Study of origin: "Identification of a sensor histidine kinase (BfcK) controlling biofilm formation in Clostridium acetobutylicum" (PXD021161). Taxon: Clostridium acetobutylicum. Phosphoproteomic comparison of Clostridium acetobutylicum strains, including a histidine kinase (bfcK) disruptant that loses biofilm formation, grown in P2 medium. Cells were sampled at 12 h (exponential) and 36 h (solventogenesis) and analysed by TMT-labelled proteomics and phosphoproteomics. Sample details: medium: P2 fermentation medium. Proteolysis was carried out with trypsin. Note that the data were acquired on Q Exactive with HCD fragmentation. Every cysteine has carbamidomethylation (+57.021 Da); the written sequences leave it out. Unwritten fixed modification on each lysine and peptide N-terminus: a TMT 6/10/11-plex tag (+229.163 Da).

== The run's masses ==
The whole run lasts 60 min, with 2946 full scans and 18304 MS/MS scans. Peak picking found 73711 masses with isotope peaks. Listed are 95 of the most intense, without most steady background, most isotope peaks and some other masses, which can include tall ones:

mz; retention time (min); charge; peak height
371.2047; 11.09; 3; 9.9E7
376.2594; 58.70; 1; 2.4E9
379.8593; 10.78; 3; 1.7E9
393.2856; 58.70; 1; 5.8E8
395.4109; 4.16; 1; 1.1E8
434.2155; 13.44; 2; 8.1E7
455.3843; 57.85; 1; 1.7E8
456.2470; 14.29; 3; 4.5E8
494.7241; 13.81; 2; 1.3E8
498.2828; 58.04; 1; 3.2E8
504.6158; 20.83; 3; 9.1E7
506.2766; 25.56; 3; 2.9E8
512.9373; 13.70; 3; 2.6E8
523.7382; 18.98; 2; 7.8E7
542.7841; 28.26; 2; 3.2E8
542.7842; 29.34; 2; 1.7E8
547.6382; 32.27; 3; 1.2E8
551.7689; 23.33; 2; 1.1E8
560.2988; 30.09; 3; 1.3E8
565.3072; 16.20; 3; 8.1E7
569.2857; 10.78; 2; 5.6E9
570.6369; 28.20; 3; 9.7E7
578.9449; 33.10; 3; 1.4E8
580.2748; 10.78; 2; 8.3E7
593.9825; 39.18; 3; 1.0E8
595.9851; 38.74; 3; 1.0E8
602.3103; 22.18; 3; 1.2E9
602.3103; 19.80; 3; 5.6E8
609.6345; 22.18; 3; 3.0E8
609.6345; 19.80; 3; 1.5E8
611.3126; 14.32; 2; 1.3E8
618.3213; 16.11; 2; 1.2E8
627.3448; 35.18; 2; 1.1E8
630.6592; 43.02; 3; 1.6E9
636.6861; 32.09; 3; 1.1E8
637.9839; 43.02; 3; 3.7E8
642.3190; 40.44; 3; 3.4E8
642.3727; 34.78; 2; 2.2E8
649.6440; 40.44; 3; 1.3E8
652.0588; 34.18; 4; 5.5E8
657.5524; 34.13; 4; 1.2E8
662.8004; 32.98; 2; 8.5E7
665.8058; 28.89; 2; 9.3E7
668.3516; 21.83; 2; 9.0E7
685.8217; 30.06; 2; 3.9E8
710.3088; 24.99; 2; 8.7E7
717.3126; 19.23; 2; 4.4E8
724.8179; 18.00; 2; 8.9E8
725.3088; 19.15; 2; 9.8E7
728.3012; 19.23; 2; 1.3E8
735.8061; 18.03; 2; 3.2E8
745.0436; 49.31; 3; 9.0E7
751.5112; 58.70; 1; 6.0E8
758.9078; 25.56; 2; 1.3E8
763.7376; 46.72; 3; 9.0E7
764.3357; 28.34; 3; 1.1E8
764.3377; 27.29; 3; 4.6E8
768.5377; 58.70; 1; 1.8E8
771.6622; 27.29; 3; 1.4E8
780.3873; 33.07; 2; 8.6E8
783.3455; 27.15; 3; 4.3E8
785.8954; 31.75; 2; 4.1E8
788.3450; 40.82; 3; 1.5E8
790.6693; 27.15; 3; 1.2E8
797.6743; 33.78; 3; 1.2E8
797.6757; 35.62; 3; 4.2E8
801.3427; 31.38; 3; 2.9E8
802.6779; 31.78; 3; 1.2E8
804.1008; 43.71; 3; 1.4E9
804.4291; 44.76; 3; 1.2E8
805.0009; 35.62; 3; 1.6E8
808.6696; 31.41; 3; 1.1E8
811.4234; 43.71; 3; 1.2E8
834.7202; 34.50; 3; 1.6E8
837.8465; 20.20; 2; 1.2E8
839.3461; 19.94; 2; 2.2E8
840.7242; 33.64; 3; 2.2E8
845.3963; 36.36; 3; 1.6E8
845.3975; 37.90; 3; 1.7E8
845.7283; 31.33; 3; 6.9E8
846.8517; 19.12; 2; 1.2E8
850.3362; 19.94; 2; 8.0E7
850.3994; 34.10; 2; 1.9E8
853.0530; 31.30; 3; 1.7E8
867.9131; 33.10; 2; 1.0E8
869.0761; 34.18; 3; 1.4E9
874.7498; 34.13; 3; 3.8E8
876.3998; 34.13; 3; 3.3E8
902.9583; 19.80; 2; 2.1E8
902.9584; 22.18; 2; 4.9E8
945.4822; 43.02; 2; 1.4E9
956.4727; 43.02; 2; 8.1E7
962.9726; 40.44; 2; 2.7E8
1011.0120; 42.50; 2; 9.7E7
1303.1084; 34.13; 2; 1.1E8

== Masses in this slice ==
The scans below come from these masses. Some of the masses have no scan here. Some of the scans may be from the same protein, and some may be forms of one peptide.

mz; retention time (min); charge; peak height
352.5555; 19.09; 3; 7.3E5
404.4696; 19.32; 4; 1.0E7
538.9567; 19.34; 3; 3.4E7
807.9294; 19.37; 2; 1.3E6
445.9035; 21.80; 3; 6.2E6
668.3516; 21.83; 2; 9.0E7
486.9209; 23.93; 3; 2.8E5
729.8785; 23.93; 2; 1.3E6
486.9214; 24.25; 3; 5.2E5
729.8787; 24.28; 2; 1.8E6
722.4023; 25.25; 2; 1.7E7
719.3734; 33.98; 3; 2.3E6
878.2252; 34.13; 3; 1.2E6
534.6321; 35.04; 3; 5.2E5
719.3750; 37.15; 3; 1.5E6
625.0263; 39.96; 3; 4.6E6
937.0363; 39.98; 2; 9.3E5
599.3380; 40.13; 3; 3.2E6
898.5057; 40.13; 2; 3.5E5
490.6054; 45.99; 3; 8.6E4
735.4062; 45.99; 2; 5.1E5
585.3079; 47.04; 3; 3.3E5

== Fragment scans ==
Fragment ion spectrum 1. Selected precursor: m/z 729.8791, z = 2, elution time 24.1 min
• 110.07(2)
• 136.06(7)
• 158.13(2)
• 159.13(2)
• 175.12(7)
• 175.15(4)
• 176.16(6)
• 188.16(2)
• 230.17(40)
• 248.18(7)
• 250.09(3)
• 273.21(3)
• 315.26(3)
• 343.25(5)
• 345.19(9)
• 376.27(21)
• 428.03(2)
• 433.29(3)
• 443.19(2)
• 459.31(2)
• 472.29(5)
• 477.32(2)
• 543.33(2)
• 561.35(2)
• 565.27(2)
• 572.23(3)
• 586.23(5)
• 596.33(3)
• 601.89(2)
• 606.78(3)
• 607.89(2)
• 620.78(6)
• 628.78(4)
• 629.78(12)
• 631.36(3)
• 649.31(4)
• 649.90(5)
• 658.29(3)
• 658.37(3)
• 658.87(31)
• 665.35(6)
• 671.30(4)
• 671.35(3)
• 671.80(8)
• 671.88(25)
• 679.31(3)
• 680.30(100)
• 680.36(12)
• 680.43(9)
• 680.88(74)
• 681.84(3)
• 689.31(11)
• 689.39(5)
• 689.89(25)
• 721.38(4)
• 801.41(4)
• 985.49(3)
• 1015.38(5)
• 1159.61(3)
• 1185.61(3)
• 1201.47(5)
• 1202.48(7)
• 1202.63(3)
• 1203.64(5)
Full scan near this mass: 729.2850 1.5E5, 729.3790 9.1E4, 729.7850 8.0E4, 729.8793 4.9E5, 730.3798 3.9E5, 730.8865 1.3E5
Suggested sequence: LEAEET[+79.9663]TK
Estimated confidence: 0.90
Alternatives: LEAEETT[+79.9663]K (confidence 0.10)
Fragment matches under the best match:
mz,ion
230.17,tag ion
315.26,a1
343.25,b1
376.27,y1
459.31,y2-H2O
472.29,b2
477.32,y2
543.33,b3
680.88,p-H3PO4++
689.39,y4-H3PO4
801.41,b5
985.49,b7-H3PO4

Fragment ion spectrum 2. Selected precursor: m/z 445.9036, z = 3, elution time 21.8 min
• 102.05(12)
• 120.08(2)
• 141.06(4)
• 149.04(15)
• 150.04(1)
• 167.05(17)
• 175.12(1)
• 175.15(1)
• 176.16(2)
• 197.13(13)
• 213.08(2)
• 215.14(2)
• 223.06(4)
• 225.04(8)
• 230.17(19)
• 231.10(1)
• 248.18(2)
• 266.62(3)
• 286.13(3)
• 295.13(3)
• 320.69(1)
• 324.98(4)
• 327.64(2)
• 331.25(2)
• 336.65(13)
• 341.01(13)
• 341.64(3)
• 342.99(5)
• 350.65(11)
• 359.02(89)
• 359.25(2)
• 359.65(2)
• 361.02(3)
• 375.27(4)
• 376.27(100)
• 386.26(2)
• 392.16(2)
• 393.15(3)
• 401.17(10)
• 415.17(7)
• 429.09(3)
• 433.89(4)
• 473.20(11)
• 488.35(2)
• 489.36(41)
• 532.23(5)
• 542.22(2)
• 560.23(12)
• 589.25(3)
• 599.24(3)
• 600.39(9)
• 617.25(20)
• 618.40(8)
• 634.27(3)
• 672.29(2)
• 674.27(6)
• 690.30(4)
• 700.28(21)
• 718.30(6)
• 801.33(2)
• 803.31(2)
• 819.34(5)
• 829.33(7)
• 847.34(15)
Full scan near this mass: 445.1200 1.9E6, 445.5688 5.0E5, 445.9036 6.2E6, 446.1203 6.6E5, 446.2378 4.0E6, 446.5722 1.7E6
Suggested sequence: Y[+79.9663]SGTEIK
Estimated confidence: 0.99
Alternatives: none close
Fragment matches:
mz,ion
102.05,E immonium
213.08,TE-H2O internal
230.17,tag ion
231.10,TE internal
359.25,y1-NH3
376.27,y1
473.20,b1
489.36,y2
532.23,a2
542.22,b2-H2O
560.23,b2
589.25,a3
599.24,b3-H2O
600.39,y3-H2O
617.25,b3
618.40,y3
690.30,a4
700.28,b4-H2O
718.30,b4
819.34,a5
829.33,b5-H2O
847.34,b5

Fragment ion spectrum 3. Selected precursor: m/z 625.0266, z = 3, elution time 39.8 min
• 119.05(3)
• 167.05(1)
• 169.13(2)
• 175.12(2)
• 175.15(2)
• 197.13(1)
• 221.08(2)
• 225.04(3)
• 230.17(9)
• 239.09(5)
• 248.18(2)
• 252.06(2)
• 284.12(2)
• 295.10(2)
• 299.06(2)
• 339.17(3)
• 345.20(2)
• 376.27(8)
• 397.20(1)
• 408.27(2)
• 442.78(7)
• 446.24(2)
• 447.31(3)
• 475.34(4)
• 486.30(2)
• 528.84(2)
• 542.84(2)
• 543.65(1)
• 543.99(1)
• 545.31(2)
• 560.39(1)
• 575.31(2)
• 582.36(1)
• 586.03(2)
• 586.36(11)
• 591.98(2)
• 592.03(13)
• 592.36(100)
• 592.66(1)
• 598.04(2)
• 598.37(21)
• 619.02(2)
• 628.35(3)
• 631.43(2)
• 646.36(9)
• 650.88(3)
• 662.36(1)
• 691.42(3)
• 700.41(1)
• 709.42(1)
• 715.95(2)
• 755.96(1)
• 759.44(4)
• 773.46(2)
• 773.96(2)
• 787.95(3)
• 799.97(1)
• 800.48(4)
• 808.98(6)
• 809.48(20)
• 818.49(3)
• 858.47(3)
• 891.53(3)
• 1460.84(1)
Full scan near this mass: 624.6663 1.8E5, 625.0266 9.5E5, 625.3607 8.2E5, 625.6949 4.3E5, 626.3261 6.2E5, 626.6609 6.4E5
Suggested sequence: DLKS[+79.9663]SLSEVK
Estimated confidence: 0.99
Alternatives: none close
Fragment matches:
mz,ion
230.17,tag ion
345.20,b1
376.27,y1
408.27,b3++
442.78,b4-H3PO4++
475.34,y2
486.30,b5-H3PO4++
542.84,b6-H3PO4++
586.36,b7-H3PO4++
592.36,p-H3PO4+++
619.02,p-H2O+++
650.88,b8-H3PO4++
691.42,y4
700.41,b9-H3PO4++
715.95,y9-H3PO4++
891.53,y6

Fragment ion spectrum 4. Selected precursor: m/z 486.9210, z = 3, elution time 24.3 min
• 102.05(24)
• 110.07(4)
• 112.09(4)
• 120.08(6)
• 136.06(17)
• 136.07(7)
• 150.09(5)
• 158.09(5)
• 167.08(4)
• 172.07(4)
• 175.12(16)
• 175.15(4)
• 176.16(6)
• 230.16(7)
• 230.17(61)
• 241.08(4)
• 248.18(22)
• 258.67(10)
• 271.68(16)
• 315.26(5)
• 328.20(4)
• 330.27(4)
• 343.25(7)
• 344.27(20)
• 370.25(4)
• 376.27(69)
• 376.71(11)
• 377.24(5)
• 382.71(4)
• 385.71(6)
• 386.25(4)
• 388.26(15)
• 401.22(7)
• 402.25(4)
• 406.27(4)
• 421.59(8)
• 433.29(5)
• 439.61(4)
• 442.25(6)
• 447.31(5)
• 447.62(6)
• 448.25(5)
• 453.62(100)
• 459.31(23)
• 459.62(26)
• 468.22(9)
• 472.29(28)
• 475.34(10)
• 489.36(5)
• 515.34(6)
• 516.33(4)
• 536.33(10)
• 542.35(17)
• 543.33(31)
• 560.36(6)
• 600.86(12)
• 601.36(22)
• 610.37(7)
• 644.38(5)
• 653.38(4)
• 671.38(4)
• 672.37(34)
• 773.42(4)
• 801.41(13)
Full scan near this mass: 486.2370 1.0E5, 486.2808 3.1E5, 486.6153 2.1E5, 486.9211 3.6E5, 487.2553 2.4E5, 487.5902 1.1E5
Same neutral mass as scan 1, in a different charge state and at about the same time. A modification may sit on another residue here, which would move the fragments between the two sites. Shared peaks include scan 1's b1, b2, b3, b5 and y1.
Suggested sequence: LEAEETT[+79.9663]K
Estimated confidence: 0.98
Alternatives: none close
Fragment matches:
mz,ion
102.05,E immonium
230.16,y2-H3PO4++
230.17,tag ion
315.26,a1
343.25,b1
376.27,y1
459.31,y2-H3PO4
472.29,b2
515.34,a3
543.33,b3
560.36,y3-H3PO4
644.38,a4
672.37,b4
773.42,a5
801.41,b5

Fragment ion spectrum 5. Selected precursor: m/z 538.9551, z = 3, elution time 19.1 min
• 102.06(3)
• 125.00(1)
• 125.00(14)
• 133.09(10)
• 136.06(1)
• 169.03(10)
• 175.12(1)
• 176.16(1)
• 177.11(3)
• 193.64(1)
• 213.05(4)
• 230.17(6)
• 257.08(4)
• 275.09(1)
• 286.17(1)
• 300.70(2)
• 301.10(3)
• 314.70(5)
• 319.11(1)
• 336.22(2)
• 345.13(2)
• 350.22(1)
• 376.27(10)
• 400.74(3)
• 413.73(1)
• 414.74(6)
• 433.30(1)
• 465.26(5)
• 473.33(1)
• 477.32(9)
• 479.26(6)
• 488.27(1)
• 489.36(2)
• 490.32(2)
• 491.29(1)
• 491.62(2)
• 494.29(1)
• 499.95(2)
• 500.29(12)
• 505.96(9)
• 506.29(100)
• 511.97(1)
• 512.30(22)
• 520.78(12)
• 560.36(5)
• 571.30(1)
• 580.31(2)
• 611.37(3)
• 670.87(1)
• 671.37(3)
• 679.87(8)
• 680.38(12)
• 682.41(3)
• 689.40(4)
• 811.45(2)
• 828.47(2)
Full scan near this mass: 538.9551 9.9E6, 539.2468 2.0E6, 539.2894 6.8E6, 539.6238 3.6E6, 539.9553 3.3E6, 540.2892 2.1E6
Suggested sequence: RLEAEET[+79.9663]TK
Estimated confidence: 0.99
Alternatives: none close
Fragment matches:
mz,ion
102.06,E immonium
193.64,b1++
230.17,tag ion
314.70,b3++
350.22,b4++
376.27,y1
414.74,b5++
477.32,y2
479.26,b6++
506.29,p-H3PO4+++
520.78,b7-H3PO4++
560.36,y3-H3PO4
571.30,b8-H3PO4++
611.37,b3-NH3
682.41,b4-NH3
689.40,y4-H3PO4
811.45,b5-NH3
828.47,b5

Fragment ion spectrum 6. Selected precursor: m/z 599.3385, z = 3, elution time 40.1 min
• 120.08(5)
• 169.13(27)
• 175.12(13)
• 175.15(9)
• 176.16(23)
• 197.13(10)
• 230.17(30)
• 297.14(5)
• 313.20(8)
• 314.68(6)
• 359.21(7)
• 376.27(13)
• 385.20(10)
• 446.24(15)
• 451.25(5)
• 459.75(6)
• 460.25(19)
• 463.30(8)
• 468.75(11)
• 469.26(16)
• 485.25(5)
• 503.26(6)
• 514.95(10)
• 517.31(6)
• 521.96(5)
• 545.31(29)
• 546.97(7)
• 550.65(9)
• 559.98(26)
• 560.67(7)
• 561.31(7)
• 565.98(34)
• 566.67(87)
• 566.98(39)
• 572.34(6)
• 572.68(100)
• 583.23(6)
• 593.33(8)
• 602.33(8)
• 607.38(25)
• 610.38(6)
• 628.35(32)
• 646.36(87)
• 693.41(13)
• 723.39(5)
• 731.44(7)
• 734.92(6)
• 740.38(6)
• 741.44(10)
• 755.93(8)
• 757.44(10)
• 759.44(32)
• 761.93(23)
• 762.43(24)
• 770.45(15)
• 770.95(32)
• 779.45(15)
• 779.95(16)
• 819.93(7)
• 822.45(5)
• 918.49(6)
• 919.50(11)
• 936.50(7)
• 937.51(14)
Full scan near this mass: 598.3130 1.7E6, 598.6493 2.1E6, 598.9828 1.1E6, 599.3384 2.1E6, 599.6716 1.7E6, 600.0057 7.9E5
Suggested sequence: T[+79.9663]GDKVFFSK
Estimated confidence: 0.99
Alternatives: none close
Fragment matches:
mz,ion
120.08,F immonium
230.17,tag ion
376.27,y1
463.30,y2
485.25,b3-H3PO4
566.67,p-H3PO4+++
583.23,b3
593.33,p-H2O+++
607.38,y6++
610.38,y3
693.41,y8++
757.44,y4

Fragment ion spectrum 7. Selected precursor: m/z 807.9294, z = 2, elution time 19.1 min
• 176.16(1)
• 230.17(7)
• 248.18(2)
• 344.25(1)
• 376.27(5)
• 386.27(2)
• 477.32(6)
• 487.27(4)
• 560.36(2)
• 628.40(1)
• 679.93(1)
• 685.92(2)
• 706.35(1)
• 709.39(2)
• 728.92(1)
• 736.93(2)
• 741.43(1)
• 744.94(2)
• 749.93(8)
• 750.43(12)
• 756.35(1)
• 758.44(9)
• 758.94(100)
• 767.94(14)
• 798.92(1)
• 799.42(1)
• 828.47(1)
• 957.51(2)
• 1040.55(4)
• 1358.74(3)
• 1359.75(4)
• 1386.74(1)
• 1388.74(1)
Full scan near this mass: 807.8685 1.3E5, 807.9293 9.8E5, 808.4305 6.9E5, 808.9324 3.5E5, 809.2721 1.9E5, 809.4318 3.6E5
Same neutral mass as scan 5, in a different charge state and at about the same time. Shared peaks include scan 5's b5, y1 and y2.
Suggested sequence: RLEAEET[+79.9663]TK
Estimated confidence: 0.99
Alternatives: none close
Fragment matches:
mz,ion
230.17,tag ion
376.27,y1
386.27,b1
477.32,y2
560.36,y3-H3PO4
628.40,b3
758.94,p-H3PO4++
798.92,p-H2O++
799.42,p-H2O++ isotope
828.47,b5
957.51,b6
1040.55,b7-H3PO4

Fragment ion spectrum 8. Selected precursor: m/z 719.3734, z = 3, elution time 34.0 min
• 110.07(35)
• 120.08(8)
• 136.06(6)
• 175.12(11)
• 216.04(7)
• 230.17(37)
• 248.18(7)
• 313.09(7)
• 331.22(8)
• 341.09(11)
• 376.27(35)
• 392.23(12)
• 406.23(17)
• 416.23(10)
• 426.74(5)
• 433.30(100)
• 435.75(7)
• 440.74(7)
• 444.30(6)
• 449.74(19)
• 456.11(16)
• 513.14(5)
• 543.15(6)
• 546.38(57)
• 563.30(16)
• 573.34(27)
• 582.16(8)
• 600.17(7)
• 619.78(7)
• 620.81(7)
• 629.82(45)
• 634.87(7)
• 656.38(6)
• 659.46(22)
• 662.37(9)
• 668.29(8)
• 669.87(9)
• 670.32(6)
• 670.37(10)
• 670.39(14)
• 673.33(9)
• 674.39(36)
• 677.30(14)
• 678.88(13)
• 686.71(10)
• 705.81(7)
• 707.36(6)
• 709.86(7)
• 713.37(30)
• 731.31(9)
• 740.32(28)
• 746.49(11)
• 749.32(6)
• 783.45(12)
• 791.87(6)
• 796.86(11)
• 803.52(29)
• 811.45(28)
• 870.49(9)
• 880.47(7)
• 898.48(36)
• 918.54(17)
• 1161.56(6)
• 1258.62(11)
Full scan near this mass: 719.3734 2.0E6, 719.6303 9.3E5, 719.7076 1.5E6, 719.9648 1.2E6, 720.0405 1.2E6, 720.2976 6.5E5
Suggested sequence: TIETHSPY[+79.9663]DGSLIGK
Estimated confidence: 0.99
Alternatives: none close
Fragment matches:
mz,ion
110.07,H immonium
216.04,Y(ph) immonium
230.17,tag ion
313.09,PY[+79.9663]-CO internal
331.22,b1
341.09,PY[+79.9663] internal
376.27,y1
406.23,b5++
433.30,y2
440.74,b6-H2O++
444.30,b2
449.74,b6++
456.11,PY[+79.9663]D internal
513.14,PY[+79.9663]DG internal
543.15,SPY[+79.9663]D internal
546.38,y3
573.34,b3
600.17,PY[+79.9663]DGS internal
619.78,b8++
620.81,y9-H2O++
629.82,y9++
656.38,b4-H2O
659.46,y4
668.29,b9-H2O++
673.33,y10++
674.39,b4
677.30,b9++
686.71,p-H3PO4+++
705.81,b10++
713.37,p-H2O+++
740.32,b11-H2O++
746.49,y5
749.32,b11++
783.45,a5
796.86,b12-H2O++
803.52,y6
811.45,b5
870.49,a6
880.47,b6-H2O
898.48,b6
918.54,y7
1161.56,y8
1258.62,y9

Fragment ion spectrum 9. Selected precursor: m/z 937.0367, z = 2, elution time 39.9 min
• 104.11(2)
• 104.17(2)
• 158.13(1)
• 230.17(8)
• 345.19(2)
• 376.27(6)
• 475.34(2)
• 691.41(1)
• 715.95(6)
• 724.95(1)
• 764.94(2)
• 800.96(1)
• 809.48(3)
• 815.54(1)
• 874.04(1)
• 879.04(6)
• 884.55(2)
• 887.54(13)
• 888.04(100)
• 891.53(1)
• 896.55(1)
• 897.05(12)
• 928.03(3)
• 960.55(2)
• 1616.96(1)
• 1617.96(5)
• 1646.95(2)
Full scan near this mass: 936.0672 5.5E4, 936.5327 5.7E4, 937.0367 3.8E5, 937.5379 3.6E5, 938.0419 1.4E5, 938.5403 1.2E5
The same neutral mass as scan 3, at another charge and at about the same time. Recurring here: scan 3's b1, y1, y2, y4 and y6.
Suggested sequence: DLKS[+79.9663]SLSEVK
Estimated confidence: 0.95
Alternatives: none close
Fragment matches:
mz,ion
230.17,tag ion
345.19,b1
376.27,y1
475.34,y2
691.41,y4
715.95,y9-H3PO4++
764.94,y9++
815.54,b3
884.55,b4-H3PO4
888.04,p-H3PO4++
891.53,y6
928.03,p-H2O++
960.55,y7-H3PO4

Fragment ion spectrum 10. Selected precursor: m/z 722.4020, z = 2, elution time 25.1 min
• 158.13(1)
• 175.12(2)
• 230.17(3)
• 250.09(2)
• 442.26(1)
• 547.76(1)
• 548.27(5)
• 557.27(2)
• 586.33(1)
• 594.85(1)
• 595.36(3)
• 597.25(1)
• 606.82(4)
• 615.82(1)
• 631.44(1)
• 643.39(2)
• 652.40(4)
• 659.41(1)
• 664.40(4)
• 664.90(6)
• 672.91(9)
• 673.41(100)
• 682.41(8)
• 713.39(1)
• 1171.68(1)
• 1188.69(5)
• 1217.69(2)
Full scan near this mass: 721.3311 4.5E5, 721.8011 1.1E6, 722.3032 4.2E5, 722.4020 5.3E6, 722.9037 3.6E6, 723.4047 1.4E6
Suggested sequence: S[+79.9663]SLSEVKR
Estimated confidence: 0.45
Alternatives: SS[+79.9663]LSEVKR (confidence 0.25); SSLS[+79.9663]EVKR (confidence 0.20)
Fragment matches under the best match:
mz,ion
175.12,y1
230.17,tag ion
586.33,b4-H3PO4
631.44,y3
673.41,p-H3PO4++
713.39,p-H2O++

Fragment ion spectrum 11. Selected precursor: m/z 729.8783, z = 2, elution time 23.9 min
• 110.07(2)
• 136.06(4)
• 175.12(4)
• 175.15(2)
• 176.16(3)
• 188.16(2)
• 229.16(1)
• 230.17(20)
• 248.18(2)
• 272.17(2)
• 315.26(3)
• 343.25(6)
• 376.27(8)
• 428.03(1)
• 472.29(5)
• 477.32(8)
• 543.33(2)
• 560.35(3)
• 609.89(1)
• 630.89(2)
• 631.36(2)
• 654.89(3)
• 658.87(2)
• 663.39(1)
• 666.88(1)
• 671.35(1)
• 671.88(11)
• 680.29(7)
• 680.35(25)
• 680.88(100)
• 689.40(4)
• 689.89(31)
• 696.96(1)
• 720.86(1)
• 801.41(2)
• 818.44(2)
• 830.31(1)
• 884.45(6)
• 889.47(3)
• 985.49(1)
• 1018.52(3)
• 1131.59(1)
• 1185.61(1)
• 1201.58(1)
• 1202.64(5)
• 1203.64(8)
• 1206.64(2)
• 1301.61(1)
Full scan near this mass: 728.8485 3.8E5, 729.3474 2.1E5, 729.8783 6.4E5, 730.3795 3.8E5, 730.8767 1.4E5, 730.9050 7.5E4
Same neutral mass as scan 4, in a different charge state and at about the same time. A modification may sit on another residue here, which would move the fragments between the two sites. Shared peaks include that scan's b1, b2, b3, b5 and y1.
Suggested sequence: LEAEET[+79.9663]TK
Estimated confidence: 0.99
Alternatives: none close
Fragment matches:
mz,ion
230.17,tag ion
315.26,a1
343.25,b1
376.27,y1
472.29,b2
477.32,y2
543.33,b3
560.35,y3-H3PO4
680.88,p-H3PO4++
689.40,y4-H3PO4
720.86,p-H2O++
801.41,b5
818.44,y5-H3PO4
884.45,b6-H3PO4
889.47,y6-H3PO4
985.49,b7-H3PO4
1018.52,y7-H3PO4

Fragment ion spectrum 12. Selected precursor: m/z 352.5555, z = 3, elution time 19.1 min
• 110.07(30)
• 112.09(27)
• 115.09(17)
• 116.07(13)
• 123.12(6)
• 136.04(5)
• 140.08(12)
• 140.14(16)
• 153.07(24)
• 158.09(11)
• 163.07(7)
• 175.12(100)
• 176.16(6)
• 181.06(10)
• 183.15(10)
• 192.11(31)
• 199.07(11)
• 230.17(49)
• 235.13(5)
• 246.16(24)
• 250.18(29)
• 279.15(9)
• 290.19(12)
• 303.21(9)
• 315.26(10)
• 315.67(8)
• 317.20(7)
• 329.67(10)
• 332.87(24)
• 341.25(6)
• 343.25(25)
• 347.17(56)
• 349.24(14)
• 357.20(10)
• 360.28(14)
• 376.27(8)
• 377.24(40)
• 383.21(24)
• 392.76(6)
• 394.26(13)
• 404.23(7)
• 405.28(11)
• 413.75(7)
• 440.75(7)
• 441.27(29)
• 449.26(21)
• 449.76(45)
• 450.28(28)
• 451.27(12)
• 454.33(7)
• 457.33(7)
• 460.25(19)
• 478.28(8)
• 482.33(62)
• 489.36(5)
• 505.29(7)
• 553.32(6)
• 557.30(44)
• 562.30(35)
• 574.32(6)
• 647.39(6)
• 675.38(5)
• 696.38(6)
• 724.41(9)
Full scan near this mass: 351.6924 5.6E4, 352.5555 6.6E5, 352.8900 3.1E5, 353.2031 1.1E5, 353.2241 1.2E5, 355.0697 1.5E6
Suggested sequence: IRPLGDR
Estimated confidence: 0.85
Alternatives: something else (confidence 0.15)
Fragment matches:
mz,ion
112.09,R-NH3 immonium
158.09,y1-NH3
175.12,y1
230.17,tag ion
250.18,b2++
279.15,y5++
290.19,b3-NH3++
315.26,a1
343.25,b1
347.17,y3
357.20,y6++
441.27,b6++
460.25,y4
482.33,b2-NH3
557.30,y5
696.38,y6-NH3

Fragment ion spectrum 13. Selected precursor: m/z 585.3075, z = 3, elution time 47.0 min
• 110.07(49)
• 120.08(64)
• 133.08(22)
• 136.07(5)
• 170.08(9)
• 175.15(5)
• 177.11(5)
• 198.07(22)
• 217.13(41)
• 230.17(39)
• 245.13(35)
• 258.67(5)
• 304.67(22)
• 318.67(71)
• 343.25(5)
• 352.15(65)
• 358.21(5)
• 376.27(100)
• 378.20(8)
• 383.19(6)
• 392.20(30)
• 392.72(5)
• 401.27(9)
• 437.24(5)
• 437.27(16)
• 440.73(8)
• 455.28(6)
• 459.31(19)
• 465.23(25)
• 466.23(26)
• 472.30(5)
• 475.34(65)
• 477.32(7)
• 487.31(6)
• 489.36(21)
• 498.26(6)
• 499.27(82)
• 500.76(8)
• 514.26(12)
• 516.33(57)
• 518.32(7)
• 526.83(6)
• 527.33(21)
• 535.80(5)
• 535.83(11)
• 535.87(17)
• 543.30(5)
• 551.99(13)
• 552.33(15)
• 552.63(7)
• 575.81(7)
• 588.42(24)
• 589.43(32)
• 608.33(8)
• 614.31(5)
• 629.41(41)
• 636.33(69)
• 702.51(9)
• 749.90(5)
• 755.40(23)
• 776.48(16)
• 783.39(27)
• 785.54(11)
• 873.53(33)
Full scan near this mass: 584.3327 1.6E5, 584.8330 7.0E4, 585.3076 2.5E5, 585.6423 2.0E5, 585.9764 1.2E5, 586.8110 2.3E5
Suggested sequence: GPDHFPFLGT[+79.9663]K
Estimated confidence: 0.99
Alternatives: none close
Fragment matches:
mz,ion
110.07,H immonium
120.08,F immonium
217.13,FP-CO internal
230.17,tag ion
245.13,FP internal
258.67,y3-H3PO4++
318.67,b4++
358.21,PFL internal
376.27,y1
383.19,b5-H2O++
392.20,b5++
437.27,y6-H3PO4++
440.73,b6++
459.31,y2-H3PO4
499.27,b3
514.26,b7++
516.33,y3-H3PO4
608.33,a4
614.31,y3
629.41,y4-H3PO4
636.33,b4
755.40,a5
776.48,y5-H3PO4
783.39,b5
873.53,y6-H3PO4

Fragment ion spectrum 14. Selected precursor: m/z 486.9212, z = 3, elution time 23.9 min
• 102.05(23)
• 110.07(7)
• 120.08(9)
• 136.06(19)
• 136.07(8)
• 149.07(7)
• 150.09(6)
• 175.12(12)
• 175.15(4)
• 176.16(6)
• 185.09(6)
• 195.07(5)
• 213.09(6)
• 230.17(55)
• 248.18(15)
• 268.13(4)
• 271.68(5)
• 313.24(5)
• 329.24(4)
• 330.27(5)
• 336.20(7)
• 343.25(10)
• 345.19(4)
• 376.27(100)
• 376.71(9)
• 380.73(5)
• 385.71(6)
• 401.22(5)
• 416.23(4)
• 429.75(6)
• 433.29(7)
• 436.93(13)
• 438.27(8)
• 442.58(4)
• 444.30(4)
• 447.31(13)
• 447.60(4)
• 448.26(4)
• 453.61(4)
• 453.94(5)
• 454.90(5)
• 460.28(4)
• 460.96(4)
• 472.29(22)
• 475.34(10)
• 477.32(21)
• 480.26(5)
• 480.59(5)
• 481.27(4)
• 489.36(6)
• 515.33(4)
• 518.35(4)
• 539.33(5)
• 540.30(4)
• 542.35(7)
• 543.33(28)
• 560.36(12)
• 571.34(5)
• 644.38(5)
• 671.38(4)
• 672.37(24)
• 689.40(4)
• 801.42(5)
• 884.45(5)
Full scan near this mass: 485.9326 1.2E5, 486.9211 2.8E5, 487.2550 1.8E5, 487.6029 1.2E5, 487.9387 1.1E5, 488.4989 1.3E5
Same neutral mass as scan 11, at another charge and at about the same time. The peaks in common include scan 11's b1, b2, b3, b5, y1 and y2.
Suggested sequence: LEAEET[+79.9663]TK
Estimated confidence: 0.98
Alternatives: none close
Fragment matches:
mz,ion
102.05,E immonium
230.17,tag ion
343.25,b1
376.27,y1
444.30,a2
472.29,b2
477.32,y2
515.33,a3
543.33,b3
560.36,y3-H3PO4
644.38,a4
672.37,b4
689.40,y4-H3PO4
801.42,b5
884.45,b6-H3PO4

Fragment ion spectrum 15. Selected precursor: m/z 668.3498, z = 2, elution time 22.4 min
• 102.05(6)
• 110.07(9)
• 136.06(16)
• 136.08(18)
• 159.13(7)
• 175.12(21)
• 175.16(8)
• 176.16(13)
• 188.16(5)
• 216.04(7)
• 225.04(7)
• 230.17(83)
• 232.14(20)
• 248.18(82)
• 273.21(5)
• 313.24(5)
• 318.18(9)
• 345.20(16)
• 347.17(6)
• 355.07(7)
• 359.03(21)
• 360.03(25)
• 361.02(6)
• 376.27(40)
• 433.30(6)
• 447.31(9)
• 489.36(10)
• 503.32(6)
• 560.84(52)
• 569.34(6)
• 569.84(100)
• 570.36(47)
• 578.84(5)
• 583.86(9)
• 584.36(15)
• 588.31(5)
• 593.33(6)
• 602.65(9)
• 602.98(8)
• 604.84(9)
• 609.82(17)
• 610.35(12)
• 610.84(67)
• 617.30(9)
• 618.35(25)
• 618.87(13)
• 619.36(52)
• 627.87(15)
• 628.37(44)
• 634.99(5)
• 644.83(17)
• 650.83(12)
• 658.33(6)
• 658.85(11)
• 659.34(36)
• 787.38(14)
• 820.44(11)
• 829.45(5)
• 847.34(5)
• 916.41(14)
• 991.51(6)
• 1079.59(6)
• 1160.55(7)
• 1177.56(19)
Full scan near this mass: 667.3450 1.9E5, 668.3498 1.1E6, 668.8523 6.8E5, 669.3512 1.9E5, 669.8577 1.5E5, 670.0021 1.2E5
Suggested sequence: YS[+79.9663]GTEIK
Estimated confidence: 0.45
Alternatives: YSGT[+79.9663]EIK (confidence 0.25); something else (confidence 0.30)
Fragment matches under the best match:
mz,ion
102.05,E immonium
136.08,Y immonium
230.17,tag ion
376.27,y1
489.36,y2
619.36,p-H3PO4++
659.34,p-H2O++
847.34,b5

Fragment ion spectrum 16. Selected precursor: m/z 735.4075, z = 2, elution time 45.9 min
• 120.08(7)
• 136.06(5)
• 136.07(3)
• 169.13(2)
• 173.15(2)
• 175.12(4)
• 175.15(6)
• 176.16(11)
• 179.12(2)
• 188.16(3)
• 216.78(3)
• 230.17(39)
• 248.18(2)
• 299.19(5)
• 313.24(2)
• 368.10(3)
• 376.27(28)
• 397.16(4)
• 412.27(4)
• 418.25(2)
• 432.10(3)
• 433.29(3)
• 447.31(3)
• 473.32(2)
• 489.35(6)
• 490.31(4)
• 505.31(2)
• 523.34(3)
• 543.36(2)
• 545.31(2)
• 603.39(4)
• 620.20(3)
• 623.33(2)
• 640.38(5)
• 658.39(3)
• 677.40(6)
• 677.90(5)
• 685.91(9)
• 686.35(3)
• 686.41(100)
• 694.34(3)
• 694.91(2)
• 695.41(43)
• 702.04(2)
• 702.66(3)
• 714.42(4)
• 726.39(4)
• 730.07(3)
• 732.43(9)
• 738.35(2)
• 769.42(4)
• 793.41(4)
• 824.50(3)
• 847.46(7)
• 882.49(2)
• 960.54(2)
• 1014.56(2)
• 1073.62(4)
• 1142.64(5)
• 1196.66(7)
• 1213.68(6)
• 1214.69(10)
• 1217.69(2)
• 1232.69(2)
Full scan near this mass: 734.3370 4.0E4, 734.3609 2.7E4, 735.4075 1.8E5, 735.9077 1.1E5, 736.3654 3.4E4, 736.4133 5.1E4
Suggested sequence: S[+79.9663]LLDELNK
Estimated confidence: 0.99
Alternatives: none close
Fragment matches:
mz,ion
230.17,tag ion
376.27,y1
397.16,b1
412.27,b2-H3PO4
490.31,y2
603.39,y3
623.33,b3
640.38,b4-H3PO4
686.41,p-H3PO4++
714.42,y4-H2O
726.39,p-H2O++
732.43,y4
738.35,b4
769.42,b5-H3PO4
847.46,y5
882.49,b6-H3PO4
960.54,y6
1073.62,y7

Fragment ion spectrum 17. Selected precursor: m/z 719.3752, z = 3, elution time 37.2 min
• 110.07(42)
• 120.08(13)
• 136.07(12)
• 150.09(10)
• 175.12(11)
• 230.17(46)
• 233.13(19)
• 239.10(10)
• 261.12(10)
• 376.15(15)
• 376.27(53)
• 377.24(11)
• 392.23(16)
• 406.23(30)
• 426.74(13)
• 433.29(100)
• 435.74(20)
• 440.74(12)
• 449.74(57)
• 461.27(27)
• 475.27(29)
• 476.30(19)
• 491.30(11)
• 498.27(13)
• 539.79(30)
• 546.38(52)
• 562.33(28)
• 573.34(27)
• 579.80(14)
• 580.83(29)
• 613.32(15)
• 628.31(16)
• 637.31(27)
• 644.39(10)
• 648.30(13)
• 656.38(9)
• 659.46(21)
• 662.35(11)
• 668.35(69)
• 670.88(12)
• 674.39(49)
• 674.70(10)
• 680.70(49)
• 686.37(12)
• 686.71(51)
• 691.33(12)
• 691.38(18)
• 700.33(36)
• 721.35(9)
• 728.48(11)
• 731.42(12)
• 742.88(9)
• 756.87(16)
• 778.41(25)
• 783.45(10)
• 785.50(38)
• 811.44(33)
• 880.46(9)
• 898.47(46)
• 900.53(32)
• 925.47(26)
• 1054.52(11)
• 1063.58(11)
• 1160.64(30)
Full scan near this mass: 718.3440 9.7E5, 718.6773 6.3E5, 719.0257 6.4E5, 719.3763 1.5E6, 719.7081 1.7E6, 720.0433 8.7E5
The same precursor as scan 8, but 3 min later. A modification may sit on another residue here, which would move the fragments between the two sites. Shared peaks include that scan's b5, b5++, b6, b6++, y1, y2, y3 and y4.
Suggested sequence: TIETHSPYDGS[+79.9663]LIGK
Estimated confidence: 0.99
Alternatives: none close
Fragment matches:
mz,ion
110.07,H immonium
136.07,Y immonium
230.17,tag ion
233.13,PY-CO internal
261.12,PY internal
376.15,PYD internal
376.27,y1
406.23,b5++
433.29,y2
440.74,b6-H2O++
449.74,b6++
498.27,b7++
546.38,y3
573.34,b3
579.80,b8++
580.83,y9-H3PO4++
628.31,b9-H2O++
637.31,b9++
656.38,b4-H2O
659.46,y4
674.39,b4
686.71,p-H3PO4+++
700.33,b11-H3PO4++
728.48,y5-H3PO4
756.87,b12-H3PO4++
783.45,a5
785.50,y6-H3PO4
811.44,b5
880.46,b6-H2O
898.47,b6
900.53,y7-H3PO4
1063.58,y8-H3PO4
1160.64,y9-H3PO4

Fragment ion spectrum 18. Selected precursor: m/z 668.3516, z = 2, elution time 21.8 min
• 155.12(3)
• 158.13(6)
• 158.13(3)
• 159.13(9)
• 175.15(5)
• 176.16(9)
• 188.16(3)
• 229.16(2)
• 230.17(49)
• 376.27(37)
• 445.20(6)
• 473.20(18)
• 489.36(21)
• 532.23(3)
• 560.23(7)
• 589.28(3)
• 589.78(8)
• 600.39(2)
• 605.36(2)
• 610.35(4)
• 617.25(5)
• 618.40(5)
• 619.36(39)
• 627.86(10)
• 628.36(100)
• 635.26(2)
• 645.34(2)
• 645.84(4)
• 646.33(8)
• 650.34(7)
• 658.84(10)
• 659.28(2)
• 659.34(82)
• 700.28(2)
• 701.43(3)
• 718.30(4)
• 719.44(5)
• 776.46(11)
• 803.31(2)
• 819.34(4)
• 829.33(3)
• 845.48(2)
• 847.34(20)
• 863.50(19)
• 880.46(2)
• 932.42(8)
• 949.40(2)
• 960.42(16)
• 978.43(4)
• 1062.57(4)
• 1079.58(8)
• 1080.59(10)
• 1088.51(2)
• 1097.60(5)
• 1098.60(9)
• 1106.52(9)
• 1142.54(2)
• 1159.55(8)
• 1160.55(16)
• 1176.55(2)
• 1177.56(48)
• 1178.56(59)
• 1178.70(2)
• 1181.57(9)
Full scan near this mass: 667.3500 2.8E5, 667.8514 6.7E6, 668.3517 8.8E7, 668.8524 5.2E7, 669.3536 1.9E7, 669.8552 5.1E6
The same neutral mass as scan 2, in a different charge state and at about the same time. Recurring here: scan 2's b1, b2, b3, b4, b5, y1, y2 and y3.
Suggested sequence: Y[+79.9663]SGTEIK
Estimated confidence: 0.99
Alternatives: none close
Fragment matches:
mz,ion
230.17,tag ion
376.27,y1
445.20,a1
473.20,b1
489.36,y2
532.23,a2
560.23,b2
600.39,y3-H2O
617.25,b3
618.40,y3
619.36,p-H3PO4++
659.34,p-H2O++
700.28,b4-H2O
701.43,y4-H2O
718.30,b4
719.44,y4
776.46,y5
819.34,a5
829.33,b5-H2O
845.48,y6-H2O
847.34,b5
863.50,y6
932.42,a6
960.42,b6

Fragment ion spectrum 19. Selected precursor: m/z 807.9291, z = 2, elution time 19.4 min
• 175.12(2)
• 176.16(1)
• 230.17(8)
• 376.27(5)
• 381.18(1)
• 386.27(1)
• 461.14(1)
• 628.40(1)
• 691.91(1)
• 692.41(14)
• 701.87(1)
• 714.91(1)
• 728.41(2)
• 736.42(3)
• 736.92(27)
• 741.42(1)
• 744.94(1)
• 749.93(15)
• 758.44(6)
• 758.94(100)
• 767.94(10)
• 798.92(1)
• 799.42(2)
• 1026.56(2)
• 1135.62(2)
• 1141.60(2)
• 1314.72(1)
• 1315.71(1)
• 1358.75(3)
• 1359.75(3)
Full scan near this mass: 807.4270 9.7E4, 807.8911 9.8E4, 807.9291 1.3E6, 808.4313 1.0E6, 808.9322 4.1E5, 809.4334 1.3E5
The same precursor as scan 7 and at about the same time. Shared peaks include scan 7's b1, b3 and y1.
Suggested sequence: RLEAEET[+79.9663]TK
Estimated confidence: 0.60
Alternatives: RLEAEETT[+79.9663]K (confidence 0.30)
Fragment matches under the best match:
mz,ion
230.17,tag ion
376.27,y1
386.27,b1
628.40,b3
758.94,p-H3PO4++
798.92,p-H2O++
799.42,p-NH3++
1141.60,b8-H3PO4

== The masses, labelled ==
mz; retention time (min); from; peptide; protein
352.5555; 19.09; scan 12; IRPLGDR; groES
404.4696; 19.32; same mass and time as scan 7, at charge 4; RLEAEET[+79.9663]TK; groES
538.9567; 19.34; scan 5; RLEAEET[+79.9663]TK; groES
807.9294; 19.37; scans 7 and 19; RLEAEET[+79.9663]TK; groES
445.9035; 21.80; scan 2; Y[+79.9663]SGTEIK; groES
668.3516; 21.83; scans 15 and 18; Y[+79.9663]SGTEIK; groES
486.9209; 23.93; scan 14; LEAEET[+79.9663]TK; groES
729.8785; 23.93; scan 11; LEAEET[+79.9663]TK; groES
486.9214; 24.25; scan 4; LEAEETT[+79.9663]K; groES
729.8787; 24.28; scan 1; LEAEET[+79.9663]TK (site uncertain); groES
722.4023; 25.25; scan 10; S[+79.9663]SLSEVKR (site uncertain); NADP-dependent glyceraldehyde-3-phosphate dehydrogenase (Q97D25)
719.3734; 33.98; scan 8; TIETHSPY[+79.9663]DGSLIGK; NADP-dependent glyceraldehyde-3-phosphate dehydrogenase (Q97D25)
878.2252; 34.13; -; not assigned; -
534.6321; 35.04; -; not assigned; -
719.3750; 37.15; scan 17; TIETHSPYDGS[+79.9663]LIGK; NADP-dependent glyceraldehyde-3-phosphate dehydrogenase (Q97D25)
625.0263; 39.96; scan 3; DLKS[+79.9663]SLSEVK; NADP-dependent glyceraldehyde-3-phosphate dehydrogenase (Q97D25)
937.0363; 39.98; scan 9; DLKS[+79.9663]SLSEVK; NADP-dependent glyceraldehyde-3-phosphate dehydrogenase (Q97D25)
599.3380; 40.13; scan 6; T[+79.9663]GDKVFFSK; groES
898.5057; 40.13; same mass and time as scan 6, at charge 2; T[+79.9663]GDKVFFSK; groES
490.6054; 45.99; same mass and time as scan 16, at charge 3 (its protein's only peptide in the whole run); S[+79.9663]LLDELNK; DUF3783 domain-containing protein (Q97E68) (rests on one peptide)
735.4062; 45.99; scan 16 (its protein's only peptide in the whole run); S[+79.9663]LLDELNK; DUF3783 domain-containing protein (Q97E68) (rests on one peptide)
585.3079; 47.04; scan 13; GPDHFPFLGT[+79.9663]K; NADP-dependent glyceraldehyde-3-phosphate dehydrogenase (Q97D25)

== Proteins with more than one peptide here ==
- Scans 1, 2, 4, 5, 6, 7, 11, 12, 14, 18 and 19: 5 peptides of Co-chaperonin GroES (groES, P30719). These scans cover residues 3-9, 14-22 and 60-75 of its 95 residues. Scan 15 may belong here too.
- Scans 3, 8, 9, 10, 13 and 17: 4 peptides of NADP-dependent glyceraldehyde-3-phosphate dehydrogenase (CA_C3657, Q97D25). These scans cover residues 27-41, 101-111 and 446-456 of its 482 residues.